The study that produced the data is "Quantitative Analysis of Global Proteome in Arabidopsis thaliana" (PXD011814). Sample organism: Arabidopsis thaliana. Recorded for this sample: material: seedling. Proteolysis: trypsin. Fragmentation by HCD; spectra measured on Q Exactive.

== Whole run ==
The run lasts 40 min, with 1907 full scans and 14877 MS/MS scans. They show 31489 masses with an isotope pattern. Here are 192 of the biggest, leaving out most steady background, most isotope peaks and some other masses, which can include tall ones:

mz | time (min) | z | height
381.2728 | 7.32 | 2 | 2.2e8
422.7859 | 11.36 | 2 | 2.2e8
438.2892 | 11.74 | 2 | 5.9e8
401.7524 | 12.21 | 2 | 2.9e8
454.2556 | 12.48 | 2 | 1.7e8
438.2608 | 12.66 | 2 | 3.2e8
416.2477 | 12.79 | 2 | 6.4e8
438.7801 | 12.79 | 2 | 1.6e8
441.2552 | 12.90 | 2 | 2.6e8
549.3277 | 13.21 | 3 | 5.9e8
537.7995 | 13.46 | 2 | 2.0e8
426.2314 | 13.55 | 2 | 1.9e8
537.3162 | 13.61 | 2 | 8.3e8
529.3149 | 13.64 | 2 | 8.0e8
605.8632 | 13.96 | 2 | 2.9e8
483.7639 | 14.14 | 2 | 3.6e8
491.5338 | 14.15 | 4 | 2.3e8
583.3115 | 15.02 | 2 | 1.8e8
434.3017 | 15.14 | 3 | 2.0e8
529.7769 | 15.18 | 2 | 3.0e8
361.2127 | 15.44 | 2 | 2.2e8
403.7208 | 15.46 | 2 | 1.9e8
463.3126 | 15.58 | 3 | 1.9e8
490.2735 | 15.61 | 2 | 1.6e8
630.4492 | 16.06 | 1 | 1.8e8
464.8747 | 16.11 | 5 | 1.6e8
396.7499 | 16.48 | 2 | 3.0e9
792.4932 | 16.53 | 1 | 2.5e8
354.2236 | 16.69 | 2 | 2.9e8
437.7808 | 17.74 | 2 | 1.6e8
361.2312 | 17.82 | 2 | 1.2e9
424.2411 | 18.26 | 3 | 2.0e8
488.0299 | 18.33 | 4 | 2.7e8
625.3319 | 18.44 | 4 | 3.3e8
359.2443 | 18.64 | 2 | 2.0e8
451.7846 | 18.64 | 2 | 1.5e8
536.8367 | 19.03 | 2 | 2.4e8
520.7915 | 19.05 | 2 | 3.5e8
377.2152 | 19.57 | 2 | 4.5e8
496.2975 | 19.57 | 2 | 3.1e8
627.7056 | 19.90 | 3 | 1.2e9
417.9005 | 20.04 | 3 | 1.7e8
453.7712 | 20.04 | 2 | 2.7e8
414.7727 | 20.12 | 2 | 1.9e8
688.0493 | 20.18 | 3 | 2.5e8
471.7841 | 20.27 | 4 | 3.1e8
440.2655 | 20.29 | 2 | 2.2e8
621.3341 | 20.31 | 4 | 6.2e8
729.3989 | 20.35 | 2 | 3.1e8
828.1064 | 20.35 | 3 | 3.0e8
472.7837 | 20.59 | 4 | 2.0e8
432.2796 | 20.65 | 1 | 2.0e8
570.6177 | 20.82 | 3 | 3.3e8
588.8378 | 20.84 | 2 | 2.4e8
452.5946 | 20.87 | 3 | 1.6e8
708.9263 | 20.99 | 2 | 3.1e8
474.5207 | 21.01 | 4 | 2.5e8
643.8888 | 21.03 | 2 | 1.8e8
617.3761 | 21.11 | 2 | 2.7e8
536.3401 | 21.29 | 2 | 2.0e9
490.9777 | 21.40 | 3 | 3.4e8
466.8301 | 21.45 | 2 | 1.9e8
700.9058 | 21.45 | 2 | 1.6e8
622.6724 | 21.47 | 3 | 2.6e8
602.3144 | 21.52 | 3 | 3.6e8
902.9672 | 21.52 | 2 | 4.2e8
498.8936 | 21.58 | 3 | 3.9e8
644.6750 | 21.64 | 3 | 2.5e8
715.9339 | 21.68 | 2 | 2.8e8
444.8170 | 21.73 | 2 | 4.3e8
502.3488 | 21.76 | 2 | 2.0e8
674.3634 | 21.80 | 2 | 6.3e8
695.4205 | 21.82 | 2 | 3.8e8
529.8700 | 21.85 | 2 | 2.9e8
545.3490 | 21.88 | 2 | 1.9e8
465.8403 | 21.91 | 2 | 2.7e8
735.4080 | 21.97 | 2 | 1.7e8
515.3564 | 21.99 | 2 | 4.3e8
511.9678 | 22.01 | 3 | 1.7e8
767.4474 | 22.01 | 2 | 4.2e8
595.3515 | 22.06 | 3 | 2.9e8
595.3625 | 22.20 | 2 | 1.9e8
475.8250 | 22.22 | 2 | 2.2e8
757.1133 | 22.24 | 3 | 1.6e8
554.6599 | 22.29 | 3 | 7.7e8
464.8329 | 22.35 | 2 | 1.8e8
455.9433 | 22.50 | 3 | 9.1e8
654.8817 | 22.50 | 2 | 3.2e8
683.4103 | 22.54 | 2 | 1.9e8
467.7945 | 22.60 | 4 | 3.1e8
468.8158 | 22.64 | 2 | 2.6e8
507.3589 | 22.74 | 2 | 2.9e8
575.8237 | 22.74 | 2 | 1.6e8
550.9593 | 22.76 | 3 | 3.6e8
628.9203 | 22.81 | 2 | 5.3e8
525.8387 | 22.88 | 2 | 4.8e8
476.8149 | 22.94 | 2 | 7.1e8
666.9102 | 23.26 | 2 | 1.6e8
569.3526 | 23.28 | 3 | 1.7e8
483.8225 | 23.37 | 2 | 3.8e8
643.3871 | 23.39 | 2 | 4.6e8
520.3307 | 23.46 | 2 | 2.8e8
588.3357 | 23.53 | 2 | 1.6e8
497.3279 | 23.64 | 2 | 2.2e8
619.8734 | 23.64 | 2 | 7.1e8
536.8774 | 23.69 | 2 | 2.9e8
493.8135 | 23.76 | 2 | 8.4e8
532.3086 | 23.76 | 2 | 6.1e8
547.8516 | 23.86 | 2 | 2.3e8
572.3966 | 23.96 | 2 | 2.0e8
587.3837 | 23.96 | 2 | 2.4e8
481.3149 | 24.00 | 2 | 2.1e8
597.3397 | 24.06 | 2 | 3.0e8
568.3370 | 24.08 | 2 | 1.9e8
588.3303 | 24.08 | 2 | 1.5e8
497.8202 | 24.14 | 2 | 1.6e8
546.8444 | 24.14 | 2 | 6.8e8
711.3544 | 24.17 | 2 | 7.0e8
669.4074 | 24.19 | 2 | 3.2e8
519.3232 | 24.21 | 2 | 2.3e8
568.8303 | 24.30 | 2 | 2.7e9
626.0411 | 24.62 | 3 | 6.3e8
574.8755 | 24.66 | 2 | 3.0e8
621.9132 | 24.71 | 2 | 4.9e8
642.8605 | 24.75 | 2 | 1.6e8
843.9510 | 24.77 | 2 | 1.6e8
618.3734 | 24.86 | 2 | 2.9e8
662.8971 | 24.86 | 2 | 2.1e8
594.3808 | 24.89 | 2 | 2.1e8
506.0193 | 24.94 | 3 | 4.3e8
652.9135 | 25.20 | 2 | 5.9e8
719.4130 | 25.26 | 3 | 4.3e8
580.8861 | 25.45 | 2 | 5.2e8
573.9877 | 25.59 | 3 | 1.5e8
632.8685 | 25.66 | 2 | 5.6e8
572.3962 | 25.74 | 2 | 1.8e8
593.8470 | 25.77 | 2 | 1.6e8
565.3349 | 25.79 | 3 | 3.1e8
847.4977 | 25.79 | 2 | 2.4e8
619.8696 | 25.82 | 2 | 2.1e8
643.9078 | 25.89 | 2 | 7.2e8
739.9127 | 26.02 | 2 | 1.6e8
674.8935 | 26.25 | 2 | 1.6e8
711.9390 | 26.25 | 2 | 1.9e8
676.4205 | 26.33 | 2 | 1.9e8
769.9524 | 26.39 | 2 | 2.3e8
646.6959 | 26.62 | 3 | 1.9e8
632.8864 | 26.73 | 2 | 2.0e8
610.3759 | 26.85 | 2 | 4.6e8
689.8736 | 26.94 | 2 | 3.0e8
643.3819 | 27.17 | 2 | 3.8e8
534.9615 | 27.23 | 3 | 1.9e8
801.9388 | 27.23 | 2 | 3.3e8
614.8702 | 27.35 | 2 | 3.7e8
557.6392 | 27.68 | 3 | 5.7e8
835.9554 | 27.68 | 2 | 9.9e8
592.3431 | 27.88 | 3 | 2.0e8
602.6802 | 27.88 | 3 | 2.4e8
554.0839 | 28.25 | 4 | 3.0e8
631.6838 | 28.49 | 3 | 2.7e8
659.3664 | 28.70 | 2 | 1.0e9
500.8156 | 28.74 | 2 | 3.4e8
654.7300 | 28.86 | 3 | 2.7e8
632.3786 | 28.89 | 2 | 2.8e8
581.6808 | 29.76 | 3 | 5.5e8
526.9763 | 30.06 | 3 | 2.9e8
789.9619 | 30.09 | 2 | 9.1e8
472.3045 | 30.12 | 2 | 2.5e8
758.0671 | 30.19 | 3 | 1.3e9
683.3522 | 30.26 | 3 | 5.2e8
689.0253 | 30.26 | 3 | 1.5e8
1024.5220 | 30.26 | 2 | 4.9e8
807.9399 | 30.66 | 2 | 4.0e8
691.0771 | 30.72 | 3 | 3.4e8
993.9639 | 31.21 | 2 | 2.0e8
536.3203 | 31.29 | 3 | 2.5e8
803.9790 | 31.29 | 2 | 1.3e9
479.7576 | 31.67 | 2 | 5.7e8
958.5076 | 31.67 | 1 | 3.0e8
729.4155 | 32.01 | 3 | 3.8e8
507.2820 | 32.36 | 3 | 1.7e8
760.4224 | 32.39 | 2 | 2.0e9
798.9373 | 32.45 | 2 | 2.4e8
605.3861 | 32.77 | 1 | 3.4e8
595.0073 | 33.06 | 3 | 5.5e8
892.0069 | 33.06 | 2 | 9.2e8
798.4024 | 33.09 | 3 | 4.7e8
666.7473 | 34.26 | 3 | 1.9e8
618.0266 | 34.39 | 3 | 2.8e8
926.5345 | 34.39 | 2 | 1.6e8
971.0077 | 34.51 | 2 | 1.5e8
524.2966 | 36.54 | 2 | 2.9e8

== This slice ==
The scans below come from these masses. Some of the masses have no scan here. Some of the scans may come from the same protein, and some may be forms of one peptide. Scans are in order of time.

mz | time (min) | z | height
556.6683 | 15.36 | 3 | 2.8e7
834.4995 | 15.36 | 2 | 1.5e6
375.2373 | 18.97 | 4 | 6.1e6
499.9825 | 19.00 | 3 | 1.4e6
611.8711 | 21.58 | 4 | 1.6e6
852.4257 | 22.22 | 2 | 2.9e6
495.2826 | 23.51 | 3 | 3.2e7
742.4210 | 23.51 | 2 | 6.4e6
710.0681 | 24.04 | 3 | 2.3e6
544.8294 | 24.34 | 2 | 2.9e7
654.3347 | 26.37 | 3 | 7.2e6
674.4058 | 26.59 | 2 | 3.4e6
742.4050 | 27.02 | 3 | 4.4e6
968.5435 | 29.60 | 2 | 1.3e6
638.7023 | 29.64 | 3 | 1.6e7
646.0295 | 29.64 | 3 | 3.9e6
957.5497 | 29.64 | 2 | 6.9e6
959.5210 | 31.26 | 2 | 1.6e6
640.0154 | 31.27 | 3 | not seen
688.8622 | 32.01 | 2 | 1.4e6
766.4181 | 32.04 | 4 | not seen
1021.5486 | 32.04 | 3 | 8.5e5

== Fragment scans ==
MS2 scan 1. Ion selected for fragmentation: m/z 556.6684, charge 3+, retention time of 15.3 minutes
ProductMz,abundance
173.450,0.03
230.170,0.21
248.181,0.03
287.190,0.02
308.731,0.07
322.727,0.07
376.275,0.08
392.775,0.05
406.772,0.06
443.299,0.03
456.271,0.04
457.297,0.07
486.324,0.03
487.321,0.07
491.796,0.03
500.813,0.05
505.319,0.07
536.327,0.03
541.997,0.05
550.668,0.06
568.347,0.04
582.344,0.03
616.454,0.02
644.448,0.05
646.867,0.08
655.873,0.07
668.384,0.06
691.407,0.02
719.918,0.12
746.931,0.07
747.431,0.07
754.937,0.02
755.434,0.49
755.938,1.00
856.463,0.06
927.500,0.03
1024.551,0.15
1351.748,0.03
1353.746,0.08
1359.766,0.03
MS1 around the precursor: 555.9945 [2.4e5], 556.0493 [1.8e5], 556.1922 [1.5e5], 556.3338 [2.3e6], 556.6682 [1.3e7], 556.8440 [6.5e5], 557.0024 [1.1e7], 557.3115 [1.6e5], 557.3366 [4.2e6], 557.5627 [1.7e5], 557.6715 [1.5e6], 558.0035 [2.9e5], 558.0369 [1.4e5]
Marked peaks: intact tag at 230.170; y7 at 1024.551; y1 at 376.275; b8^2 at 646.867; b2^2 at 322.727; b5^2 at 457.297; y2 at 505.319; y5 at 856.463; parent-18^3 at 550.668; y3 at 668.384; b4^2 at 406.772; b6^2 at 500.813; b2 at 644.448; b7^2 at 582.344; y6 at 927.500; b1 at 287.190; y8^2 at 691.407; a2 at 616.454
Candidate: (+229.16)-GK(+229.16)PATSYEK(+229.16)
Confidence in the match: 99%

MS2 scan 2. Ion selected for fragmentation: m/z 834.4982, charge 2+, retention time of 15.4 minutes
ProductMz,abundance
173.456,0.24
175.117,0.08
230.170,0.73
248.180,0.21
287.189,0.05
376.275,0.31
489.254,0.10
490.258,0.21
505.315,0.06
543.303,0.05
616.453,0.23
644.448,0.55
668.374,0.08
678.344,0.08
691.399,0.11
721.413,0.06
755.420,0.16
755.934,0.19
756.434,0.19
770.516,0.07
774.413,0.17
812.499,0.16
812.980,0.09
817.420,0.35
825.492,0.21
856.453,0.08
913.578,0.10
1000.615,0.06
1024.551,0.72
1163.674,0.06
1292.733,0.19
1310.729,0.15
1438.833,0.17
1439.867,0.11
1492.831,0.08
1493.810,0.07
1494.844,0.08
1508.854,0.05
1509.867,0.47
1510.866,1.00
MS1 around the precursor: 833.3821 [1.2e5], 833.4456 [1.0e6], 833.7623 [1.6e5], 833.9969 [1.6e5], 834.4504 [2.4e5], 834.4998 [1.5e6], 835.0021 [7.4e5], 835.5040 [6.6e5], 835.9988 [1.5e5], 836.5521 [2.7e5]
Same neutral mass as scan 1, in a different charge state and at about the same time. The peaks in common include scan 1's b1, b2, y1, y2, y3, y5, y7 and y8^2.
Marked peaks: intact tag at 230.170; y7 at 1024.551; b2 at 644.448; y1 at 376.275; a2 at 616.453; parent-18^2 at 825.492; b8 at 1292.733; y4 at 755.420; y8^2 at 691.399; b5 at 913.578; y3 at 668.374; y5 at 856.453; y2 at 505.315; b7 at 1163.674; b6 at 1000.615; b1 at 287.189
Candidate: (+229.16)-GK(+229.16)PATSYEK(+229.16)
Confidence in the match: 99%

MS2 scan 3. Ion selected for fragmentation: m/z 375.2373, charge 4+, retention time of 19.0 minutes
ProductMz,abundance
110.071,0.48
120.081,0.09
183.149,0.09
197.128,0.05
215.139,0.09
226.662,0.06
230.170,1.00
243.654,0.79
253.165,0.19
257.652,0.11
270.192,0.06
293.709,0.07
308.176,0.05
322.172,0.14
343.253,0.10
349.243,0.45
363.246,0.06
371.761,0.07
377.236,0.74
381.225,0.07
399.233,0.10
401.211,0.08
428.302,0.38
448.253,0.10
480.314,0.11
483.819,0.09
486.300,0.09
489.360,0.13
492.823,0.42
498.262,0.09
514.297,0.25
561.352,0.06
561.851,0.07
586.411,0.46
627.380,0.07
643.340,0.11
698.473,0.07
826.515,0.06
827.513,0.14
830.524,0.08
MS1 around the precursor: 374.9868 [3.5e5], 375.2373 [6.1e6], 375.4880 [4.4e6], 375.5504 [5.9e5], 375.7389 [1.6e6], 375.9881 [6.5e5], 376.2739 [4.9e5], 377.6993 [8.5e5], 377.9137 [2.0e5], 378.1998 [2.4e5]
Marked peaks: intact tag at 230.170; b1 at 377.236; immonium H at 110.071; y3 at 586.411; a1 at 349.243; y6^2 at 492.823; y5^2 at 428.302; b2 at 514.297; b3^2 at 322.172; y2 at 489.360; b2^2 at 257.652; b3 at 643.340; b5-17^2 at 448.253; int. ELR at 399.233; y6-18^2 at 483.819; a2 at 486.300; immonium F at 120.081; y7^2 isotope at 561.851; y3^2 at 293.709; y4^2 at 371.761; int. ELR-18 at 381.225; int. LR at 270.192; y4-17^2 at 363.246; y7^2 at 561.352
Candidate: (+229.16)-FHELRPIK(+229.16)
Confidence in the match: 99%

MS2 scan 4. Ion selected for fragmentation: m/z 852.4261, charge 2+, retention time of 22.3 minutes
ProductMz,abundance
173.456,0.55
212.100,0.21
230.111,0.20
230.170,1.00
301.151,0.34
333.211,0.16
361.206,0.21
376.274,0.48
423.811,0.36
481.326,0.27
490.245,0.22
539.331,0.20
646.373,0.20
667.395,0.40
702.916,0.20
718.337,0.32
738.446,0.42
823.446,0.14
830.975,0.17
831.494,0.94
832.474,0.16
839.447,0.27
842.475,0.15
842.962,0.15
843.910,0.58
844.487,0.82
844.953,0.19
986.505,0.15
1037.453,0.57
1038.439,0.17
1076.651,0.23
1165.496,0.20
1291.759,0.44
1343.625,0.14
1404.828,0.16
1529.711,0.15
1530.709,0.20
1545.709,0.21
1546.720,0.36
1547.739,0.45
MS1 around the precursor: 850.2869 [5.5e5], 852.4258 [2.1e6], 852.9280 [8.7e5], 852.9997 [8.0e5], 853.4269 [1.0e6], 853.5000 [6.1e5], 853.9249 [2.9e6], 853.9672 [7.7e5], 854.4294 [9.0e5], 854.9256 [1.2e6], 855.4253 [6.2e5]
Marked peaks: intact tag at 230.170; parent-17^2 at 843.910; b7 at 1037.453; y1 at 376.274; y3 at 667.395; b4 at 718.337; y5 at 839.447; b2 at 490.245; b1 at 361.206; y2 at 539.331; b8 at 1165.496; a1 at 333.211; y6 at 986.505; y9 at 1343.625
Candidate: (+229.16)-MENNFGDQYK(+229.16)
Confidence in the match: 99%

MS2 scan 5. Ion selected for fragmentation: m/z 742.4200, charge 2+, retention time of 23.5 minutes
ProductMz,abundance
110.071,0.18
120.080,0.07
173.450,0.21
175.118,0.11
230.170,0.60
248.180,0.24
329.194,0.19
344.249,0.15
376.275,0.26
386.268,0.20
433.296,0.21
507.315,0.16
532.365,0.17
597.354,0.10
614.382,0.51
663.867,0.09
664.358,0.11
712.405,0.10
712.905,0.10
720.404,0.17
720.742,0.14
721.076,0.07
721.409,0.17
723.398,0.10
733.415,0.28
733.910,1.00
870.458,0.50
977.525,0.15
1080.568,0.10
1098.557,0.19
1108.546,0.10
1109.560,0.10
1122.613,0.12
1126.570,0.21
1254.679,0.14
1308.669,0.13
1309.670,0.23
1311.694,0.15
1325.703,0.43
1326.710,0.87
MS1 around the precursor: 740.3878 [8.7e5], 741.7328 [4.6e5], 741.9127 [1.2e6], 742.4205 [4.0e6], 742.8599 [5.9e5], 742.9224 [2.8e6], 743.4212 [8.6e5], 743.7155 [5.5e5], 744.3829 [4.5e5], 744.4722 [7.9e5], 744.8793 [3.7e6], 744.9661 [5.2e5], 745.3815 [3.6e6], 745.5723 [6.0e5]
Marked peaks: parent-17^2 at 733.910; intact tag at 230.170; b3 at 614.382; y5 at 870.458; parent-18^2 at 733.415; y1 at 376.275; b1 at 386.268; y7 at 1098.557; y2 at 507.315; b6 at 977.525; y4 at 723.398; b3-17 at 597.354; y7-18 at 1080.568; immonium F at 120.080
Candidate: (+229.16)-RLDFSEMK(+229.16)
Confidence in the match: 95%

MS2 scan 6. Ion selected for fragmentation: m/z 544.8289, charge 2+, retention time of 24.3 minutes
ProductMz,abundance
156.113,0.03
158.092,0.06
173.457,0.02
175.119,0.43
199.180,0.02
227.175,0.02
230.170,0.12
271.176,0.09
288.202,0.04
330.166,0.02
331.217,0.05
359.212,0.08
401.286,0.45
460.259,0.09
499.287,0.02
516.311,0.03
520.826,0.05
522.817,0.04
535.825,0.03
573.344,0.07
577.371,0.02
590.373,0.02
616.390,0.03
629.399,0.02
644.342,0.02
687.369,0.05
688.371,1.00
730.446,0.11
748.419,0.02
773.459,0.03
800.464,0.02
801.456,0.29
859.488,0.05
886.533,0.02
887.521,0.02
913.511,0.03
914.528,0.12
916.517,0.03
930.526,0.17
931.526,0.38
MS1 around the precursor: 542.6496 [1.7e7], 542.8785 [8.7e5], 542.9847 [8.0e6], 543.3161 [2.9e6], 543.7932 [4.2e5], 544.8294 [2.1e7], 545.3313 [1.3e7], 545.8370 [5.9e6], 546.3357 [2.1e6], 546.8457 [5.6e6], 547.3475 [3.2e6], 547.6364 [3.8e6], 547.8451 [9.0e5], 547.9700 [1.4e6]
Marked peaks: b4 at 688.371; y3 at 401.286; y1 at 175.119; b5 at 801.456; intact tag at 230.170; y6 at 730.446; b2 at 460.259; y2-17 at 271.176; b1 at 359.212; b3 at 573.344; y1-17 at 158.092; a1 at 331.217; y2 at 288.202; a5 at 773.459; parent-18^2 at 535.825; y4 at 516.311; int. IL-28 at 199.180; y5 at 629.399; int. TID at 330.166; int. IL at 227.175; y4-17 at 499.287
Candidate: (+229.16)-ETIDILR
Confidence in the match: 95%

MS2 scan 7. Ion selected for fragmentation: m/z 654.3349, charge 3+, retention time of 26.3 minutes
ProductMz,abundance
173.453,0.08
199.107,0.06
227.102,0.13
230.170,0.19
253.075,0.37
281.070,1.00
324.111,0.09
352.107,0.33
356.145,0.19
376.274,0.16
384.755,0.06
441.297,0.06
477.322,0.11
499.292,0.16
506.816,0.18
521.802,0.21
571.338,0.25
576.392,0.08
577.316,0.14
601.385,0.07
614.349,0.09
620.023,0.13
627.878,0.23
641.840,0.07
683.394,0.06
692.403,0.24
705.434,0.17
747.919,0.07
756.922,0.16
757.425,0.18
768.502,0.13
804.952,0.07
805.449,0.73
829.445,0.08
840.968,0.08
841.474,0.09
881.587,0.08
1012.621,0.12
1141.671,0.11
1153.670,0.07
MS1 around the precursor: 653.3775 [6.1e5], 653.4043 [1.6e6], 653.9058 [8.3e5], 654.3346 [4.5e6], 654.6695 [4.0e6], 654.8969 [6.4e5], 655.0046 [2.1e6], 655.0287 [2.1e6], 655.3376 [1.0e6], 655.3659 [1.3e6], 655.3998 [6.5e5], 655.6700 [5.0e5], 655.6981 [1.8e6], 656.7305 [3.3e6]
Marked peaks: no assignments
Candidate: unidentified

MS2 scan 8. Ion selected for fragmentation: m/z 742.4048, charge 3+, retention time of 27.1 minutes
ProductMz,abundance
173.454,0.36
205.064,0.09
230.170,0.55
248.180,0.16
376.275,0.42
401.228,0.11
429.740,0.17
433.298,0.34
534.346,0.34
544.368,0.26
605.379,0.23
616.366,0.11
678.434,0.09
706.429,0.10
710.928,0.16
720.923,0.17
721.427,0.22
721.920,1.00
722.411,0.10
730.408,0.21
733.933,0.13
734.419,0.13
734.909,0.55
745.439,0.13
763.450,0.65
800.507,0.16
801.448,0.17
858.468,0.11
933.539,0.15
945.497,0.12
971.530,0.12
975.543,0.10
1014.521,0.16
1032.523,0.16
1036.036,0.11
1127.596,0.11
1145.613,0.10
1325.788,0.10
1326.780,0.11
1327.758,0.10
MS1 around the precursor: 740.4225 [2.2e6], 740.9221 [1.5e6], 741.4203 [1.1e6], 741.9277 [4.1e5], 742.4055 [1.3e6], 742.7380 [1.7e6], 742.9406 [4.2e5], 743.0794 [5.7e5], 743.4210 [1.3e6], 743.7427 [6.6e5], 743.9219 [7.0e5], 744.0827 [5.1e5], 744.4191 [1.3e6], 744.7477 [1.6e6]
Marked peaks: y6 at 763.450; intact tag at 230.170; y1 at 376.275; y2 at 433.298; y3 at 534.346; y4 at 605.379; b5 at 730.408; b6 at 801.448; b9 at 1032.523; b9-18 at 1014.521; y6-18 at 745.439; b8 at 945.497; b4 at 616.366; b10-18 at 1127.596; b7 at 858.468; y5 at 706.429; b10 at 1145.613; int. M(+15.99)G at 205.064
Candidate: (+229.16)-AIMANAGSSLM(+15.99)GIGTATGK(+229.16)
Confidence in the match: 99%

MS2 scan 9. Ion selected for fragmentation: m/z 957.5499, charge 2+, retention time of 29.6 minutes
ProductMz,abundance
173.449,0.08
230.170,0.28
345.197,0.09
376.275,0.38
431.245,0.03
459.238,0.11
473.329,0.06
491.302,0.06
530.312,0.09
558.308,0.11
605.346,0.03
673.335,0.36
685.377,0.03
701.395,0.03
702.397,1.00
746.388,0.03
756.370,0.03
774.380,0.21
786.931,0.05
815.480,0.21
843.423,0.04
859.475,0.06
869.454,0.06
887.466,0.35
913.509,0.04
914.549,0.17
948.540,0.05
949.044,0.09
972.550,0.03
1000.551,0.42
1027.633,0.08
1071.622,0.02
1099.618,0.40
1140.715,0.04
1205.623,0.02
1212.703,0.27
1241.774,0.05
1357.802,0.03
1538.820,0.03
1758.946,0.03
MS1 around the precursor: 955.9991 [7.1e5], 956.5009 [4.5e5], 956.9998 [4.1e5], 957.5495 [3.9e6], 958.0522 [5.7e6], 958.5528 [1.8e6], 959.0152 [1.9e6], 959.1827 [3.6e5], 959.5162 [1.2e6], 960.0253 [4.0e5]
Marked peaks: y4 at 702.397; b7 at 1000.551; b8 at 1099.618; y1 at 376.275; b4 at 673.335; b6 at 887.466; intact tag at 230.170; b9 at 1212.703; y5 at 815.480; b5 at 774.380; y6 at 914.549; b3 at 558.308; b2 at 459.238; parent-17^2 at 949.044; b1 at 345.197; a3 at 530.312; y7 at 1027.633; y2 at 491.302; a6 at 859.475; b6-18 at 869.454; y9 at 1241.774; parent-18^2 at 948.540; y8 at 1140.715; b12 at 1538.820; y4-17 at 685.377; a5 at 746.388; b5-18 at 756.370; a7 at 972.550; a2 at 431.245; y3 at 605.346; a8 at 1071.622
Candidate: (+229.16)-DNVDTLIVIPNDK(+229.16)
Confidence in the match: 99%

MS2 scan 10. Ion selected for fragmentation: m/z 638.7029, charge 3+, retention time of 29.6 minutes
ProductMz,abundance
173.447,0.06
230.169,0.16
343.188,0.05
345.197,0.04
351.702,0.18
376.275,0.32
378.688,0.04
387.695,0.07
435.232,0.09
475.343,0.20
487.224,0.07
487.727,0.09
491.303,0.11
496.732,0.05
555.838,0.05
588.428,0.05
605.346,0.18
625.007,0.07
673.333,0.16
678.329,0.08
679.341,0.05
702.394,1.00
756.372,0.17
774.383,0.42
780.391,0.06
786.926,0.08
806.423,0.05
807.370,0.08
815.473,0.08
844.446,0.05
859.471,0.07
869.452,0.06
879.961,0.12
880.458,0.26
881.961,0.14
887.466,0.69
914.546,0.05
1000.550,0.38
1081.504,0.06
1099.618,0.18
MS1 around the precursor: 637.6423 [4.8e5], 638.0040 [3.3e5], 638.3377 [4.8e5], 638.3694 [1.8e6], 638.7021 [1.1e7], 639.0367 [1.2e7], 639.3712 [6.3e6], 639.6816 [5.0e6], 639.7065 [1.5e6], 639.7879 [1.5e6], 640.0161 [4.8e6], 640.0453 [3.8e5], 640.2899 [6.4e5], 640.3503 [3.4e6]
Same neutral mass as scan 9, at another charge and at about the same time. Shared peaks include scan 9's b7, b8, y1, y2, y3, y4, y5 and y6.
Marked peaks: y4 at 702.394; b6 at 887.466; b5 at 774.383; b7 at 1000.550; y1 at 376.275; y4^2 at 351.702; y3 at 605.346; b8 at 1099.618; b5-18 at 756.372; intact tag at 230.169; b4 at 673.333; y2 at 491.303; y5 at 815.473; a6 at 859.471; b6-18 at 869.452; y6 at 914.546; y4-17^2 at 343.188; b1 at 345.197
Candidate: (+229.16)-DNVDTLIVIPNDK(+229.16)
Confidence in the match: 99%

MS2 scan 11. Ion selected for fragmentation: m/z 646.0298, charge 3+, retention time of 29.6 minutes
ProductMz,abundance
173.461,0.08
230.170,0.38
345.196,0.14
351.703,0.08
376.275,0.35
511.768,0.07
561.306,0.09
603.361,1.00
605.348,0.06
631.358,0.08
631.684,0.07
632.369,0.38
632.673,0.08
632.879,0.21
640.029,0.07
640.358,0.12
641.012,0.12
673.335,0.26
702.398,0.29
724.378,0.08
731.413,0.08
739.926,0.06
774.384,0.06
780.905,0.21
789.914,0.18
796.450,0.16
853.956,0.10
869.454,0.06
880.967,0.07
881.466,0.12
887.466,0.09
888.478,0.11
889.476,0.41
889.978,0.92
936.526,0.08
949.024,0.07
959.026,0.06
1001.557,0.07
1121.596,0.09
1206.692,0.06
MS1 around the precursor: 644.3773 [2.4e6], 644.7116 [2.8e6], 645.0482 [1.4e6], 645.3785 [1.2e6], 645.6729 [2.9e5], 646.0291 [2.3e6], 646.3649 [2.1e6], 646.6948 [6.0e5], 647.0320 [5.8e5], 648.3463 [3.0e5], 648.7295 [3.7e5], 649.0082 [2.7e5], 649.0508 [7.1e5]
Marked peaks: no assignments
Candidate: not identified

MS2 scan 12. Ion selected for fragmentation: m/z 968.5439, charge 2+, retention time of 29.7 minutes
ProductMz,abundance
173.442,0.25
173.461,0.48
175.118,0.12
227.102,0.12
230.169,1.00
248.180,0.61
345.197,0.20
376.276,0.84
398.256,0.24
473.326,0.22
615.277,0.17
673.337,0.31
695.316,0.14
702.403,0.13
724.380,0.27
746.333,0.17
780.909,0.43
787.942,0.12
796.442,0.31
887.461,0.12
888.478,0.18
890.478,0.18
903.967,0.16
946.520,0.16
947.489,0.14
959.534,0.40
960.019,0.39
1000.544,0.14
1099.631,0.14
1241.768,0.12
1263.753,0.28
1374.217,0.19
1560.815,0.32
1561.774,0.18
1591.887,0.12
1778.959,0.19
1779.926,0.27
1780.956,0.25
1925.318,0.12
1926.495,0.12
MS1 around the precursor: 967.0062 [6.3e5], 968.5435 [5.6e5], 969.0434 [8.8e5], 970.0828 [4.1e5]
Against scan 10, this peptide measures about 21.99 Da heavier. Recurring here: that scan's b1, b4, b6, b7, b8 and y1. Shifted by that mass: that scan's y4 to 724.380.
Marked peaks: intact tag at 230.169; y1 at 376.276; parent-18^2 at 959.534; parent-17^2 at 960.019; b12 at 1560.815; b4 at 673.337; y12^2 at 796.442; y9 at 1263.753; y4 at 724.380; b1 at 345.197; b8 at 1099.631; b7 at 1000.544; b6 at 887.461; y12-17^2 at 787.942; y12 at 1591.887
Candidate: (+229.16)-DNVDTLIVIPNDK(+229.16) with a sodium ion in place of a proton (+21.982 Da); the site is not settled
Confidence in the match: 90%

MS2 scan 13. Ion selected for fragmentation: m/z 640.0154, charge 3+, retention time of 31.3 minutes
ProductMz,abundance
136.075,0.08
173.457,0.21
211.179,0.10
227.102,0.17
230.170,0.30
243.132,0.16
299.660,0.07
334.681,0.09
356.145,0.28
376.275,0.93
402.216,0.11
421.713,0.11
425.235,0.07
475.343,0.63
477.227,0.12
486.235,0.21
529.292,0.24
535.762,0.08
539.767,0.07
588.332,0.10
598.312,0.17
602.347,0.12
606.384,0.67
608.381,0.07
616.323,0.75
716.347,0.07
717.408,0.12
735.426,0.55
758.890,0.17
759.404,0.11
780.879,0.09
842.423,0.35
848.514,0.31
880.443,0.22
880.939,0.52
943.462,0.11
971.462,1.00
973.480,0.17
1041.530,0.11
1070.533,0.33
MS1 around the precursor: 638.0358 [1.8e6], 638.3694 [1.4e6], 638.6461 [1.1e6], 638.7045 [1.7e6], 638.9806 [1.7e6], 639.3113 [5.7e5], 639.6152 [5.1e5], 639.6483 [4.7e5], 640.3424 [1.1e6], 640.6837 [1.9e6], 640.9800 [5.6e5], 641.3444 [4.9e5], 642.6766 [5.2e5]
Marked peaks: b7 at 971.462; y1 at 376.275; b4 at 616.323; y3 at 606.384; y2 at 475.343; y4 at 735.426; b6 at 842.423; b8 at 1070.533; y5 at 848.514; intact tag at 230.170; int. PEE at 356.145; b3 at 529.292; b4-18 at 598.312; int. PE at 227.102; int. LE at 243.132; a7 at 943.462; a4 at 588.332
Candidate: (+229.16)-NANSPEEVLEMVK(+229.16)
Confidence in the match: 99%

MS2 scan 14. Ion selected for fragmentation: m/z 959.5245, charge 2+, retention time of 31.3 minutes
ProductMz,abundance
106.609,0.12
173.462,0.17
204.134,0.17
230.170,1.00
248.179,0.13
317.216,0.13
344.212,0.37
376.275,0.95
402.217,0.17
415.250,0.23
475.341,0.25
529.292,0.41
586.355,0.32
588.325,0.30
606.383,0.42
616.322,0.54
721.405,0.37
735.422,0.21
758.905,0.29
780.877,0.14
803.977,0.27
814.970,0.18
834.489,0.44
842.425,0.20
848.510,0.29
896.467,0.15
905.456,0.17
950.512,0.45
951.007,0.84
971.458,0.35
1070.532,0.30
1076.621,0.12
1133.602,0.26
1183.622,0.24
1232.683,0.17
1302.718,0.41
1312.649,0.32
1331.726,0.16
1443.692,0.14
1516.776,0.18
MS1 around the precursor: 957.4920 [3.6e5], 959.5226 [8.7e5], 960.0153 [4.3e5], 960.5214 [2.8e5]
Same neutral mass as scan 13, at another charge and at about the same time. Shared peaks include that scan's b6, b7, b8, y1, y2, y3, y4 and y5.
Marked peaks: intact tag at 230.170; y1 at 376.275; parent-17^2 at 951.007; b4 at 616.322; parent-18^2 at 950.512; y3 at 606.383; y9 at 1302.718; b3 at 529.292; b1 at 344.212; b7 at 971.458; b10 at 1312.649; a4 at 588.325; b8 at 1070.532; y5 at 848.510; y2 at 475.341; b9 at 1183.622; b2 at 415.250; y4 at 735.422; b6 at 842.425; b11 at 1443.692; y7 at 1076.621
Candidate: (+229.16)-NANSPEEVLEMVK(+229.16)
Confidence in the match: 99%

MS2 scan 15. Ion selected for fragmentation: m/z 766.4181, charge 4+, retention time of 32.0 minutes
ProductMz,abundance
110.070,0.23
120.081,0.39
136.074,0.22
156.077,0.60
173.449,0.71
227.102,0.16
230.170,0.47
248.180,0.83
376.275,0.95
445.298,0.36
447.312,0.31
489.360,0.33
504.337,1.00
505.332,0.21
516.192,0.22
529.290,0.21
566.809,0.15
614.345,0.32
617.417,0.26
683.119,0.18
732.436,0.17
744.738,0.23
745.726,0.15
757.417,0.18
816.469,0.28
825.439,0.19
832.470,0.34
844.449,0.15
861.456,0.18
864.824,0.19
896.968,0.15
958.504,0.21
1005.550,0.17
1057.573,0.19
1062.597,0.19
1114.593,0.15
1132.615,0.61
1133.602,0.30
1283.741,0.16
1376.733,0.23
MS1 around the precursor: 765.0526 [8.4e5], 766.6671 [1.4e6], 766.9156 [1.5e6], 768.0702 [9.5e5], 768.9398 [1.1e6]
Marked peaks: y3 at 504.337; y1 at 376.275; y9 at 1132.615; intact tag at 230.170; immonium F at 120.081; b2 at 445.298; b10^2 at 614.345; y2 at 447.312; y6-17 at 816.469; y4 at 617.417; int. PSDTD at 516.192; b7 at 958.504; b8^2 at 529.290; b8 at 1057.573; b17-18^2 at 1005.550; y5 at 732.436; int. PE at 227.102; y9-18 at 1114.593; y9^2 at 566.809
Candidate: SK(+229.16)PETGEVIGVFESLQPSDTDLGAK(+229.16)
Confidence in the match: 90%

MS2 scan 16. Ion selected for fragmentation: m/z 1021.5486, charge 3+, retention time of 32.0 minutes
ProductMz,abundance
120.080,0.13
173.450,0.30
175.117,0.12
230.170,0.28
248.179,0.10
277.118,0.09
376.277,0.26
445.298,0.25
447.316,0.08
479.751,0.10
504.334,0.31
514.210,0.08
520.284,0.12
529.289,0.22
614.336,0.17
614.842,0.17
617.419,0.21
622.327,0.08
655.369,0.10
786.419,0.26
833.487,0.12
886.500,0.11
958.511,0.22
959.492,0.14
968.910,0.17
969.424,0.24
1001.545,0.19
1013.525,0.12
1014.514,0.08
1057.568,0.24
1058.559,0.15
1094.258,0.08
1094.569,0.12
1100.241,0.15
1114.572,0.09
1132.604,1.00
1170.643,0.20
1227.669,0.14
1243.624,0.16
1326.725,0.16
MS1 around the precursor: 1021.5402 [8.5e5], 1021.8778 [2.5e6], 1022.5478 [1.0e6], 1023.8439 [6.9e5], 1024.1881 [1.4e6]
Same neutral mass as scan 15, at another charge and at about the same time. The peaks in common include that scan's b8, b8^2, b10^2, y1, y2, y3, y4 and y9.
Marked peaks: y9 at 1132.604; y3 at 504.334; intact tag at 230.170; y13-18^2 at 786.419; y1 at 376.277; b2 at 445.298; b8 at 1057.568; b7 at 958.511; b8^2 at 529.289; y4 at 617.419; b9 at 1170.643; b10^2 isotope at 614.842; b10^2 at 614.336; y10-17 at 1243.624; b11 at 1326.725; b10 at 1227.669; immonium F at 120.080; b8-18^2 at 520.284; y6 at 833.487; b7^2 at 479.751; b11-17^2 at 655.369; y9-18 at 1114.572; int. FE at 277.118; int. PETGE at 514.210; y10-17^2 at 622.327; y2 at 447.316
Candidate: SK(+229.16)PETGEVIGVFESLQPSDTDLGAK(+229.16)
Confidence in the match: 99%

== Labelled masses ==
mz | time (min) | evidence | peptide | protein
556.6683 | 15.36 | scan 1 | (+229.16)-GK(+229.16)PATSYEK(+229.16) | EGY2
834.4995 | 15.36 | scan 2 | (+229.16)-GK(+229.16)PATSYEK(+229.16) | EGY2
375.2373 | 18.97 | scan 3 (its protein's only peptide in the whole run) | (+229.16)-FHELRPIK(+229.16) | ABH1 (rests on one peptide)
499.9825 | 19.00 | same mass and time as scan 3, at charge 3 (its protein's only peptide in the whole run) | (+229.16)-FHELRPIK(+229.16) | ABH1 (rests on one peptide)
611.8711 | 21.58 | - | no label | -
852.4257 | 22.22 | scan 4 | (+229.16)-MENNFGDQYK(+229.16) | EGY2
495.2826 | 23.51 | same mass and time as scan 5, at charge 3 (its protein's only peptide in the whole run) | (+229.16)-RLDFSEMK(+229.16) | At1g08110 (rests on one peptide)
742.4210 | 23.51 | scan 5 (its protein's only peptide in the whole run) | (+229.16)-RLDFSEMK(+229.16) | At1g08110 (rests on one peptide)
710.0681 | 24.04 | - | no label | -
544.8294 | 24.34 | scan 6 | (+229.16)-ETIDILR | EGY2
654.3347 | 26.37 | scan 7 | no label | -
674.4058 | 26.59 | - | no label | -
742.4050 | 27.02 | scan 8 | (+229.16)-AIMANAGSSLM(+15.99)GIGTATGK(+229.16) | FTSZ2-1 (or a close relative)
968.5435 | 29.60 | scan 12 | (+229.16)-DNVDTLIVIPNDK(+229.16) with a sodium ion in place of a proton (+21.982 Da) (unlocalised) | FTSZ2-1 (or a close relative)
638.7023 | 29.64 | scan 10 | (+229.16)-DNVDTLIVIPNDK(+229.16) | FTSZ2-1 (or a close relative)
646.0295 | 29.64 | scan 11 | no label | -
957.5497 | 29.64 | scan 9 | (+229.16)-DNVDTLIVIPNDK(+229.16) | FTSZ2-1 (or a close relative)
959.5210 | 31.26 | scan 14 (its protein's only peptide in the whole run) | (+229.16)-NANSPEEVLEMVK(+229.16) | Eukaryotic translation initiation factor 3 subunit M (A0A7G2F7U5) (rests on one peptide)
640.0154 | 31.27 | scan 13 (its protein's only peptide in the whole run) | (+229.16)-NANSPEEVLEMVK(+229.16) | Eukaryotic translation initiation factor 3 subunit M (A0A7G2F7U5) (rests on one peptide)
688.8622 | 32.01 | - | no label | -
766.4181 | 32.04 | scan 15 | SK(+229.16)PETGEVIGVFESLQPSDTDLGAK(+229.16) | PSBO1 (or a close relative)
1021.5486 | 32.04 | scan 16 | SK(+229.16)PETGEVIGVFESLQPSDTDLGAK(+229.16) | PSBO1 (or a close relative)

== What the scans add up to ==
- Scans 1, 2, 4 and 6: 3 peptides of Probable zinc metalloprotease EGY2, chloroplastic (EGY2, Q9FFK3). These scans cover residues 182-188, 217-225 and 230-239 of its 556 residues.
- Scans 8, 9, 10 and 12: 2 peptides of Cell division protein FtsZ homolog 2-1, chloroplastic (FTSZ2-1, O82533). These scans cover residues 265-277 and 325-343 of its 478 residues. Each could also come from a close relative.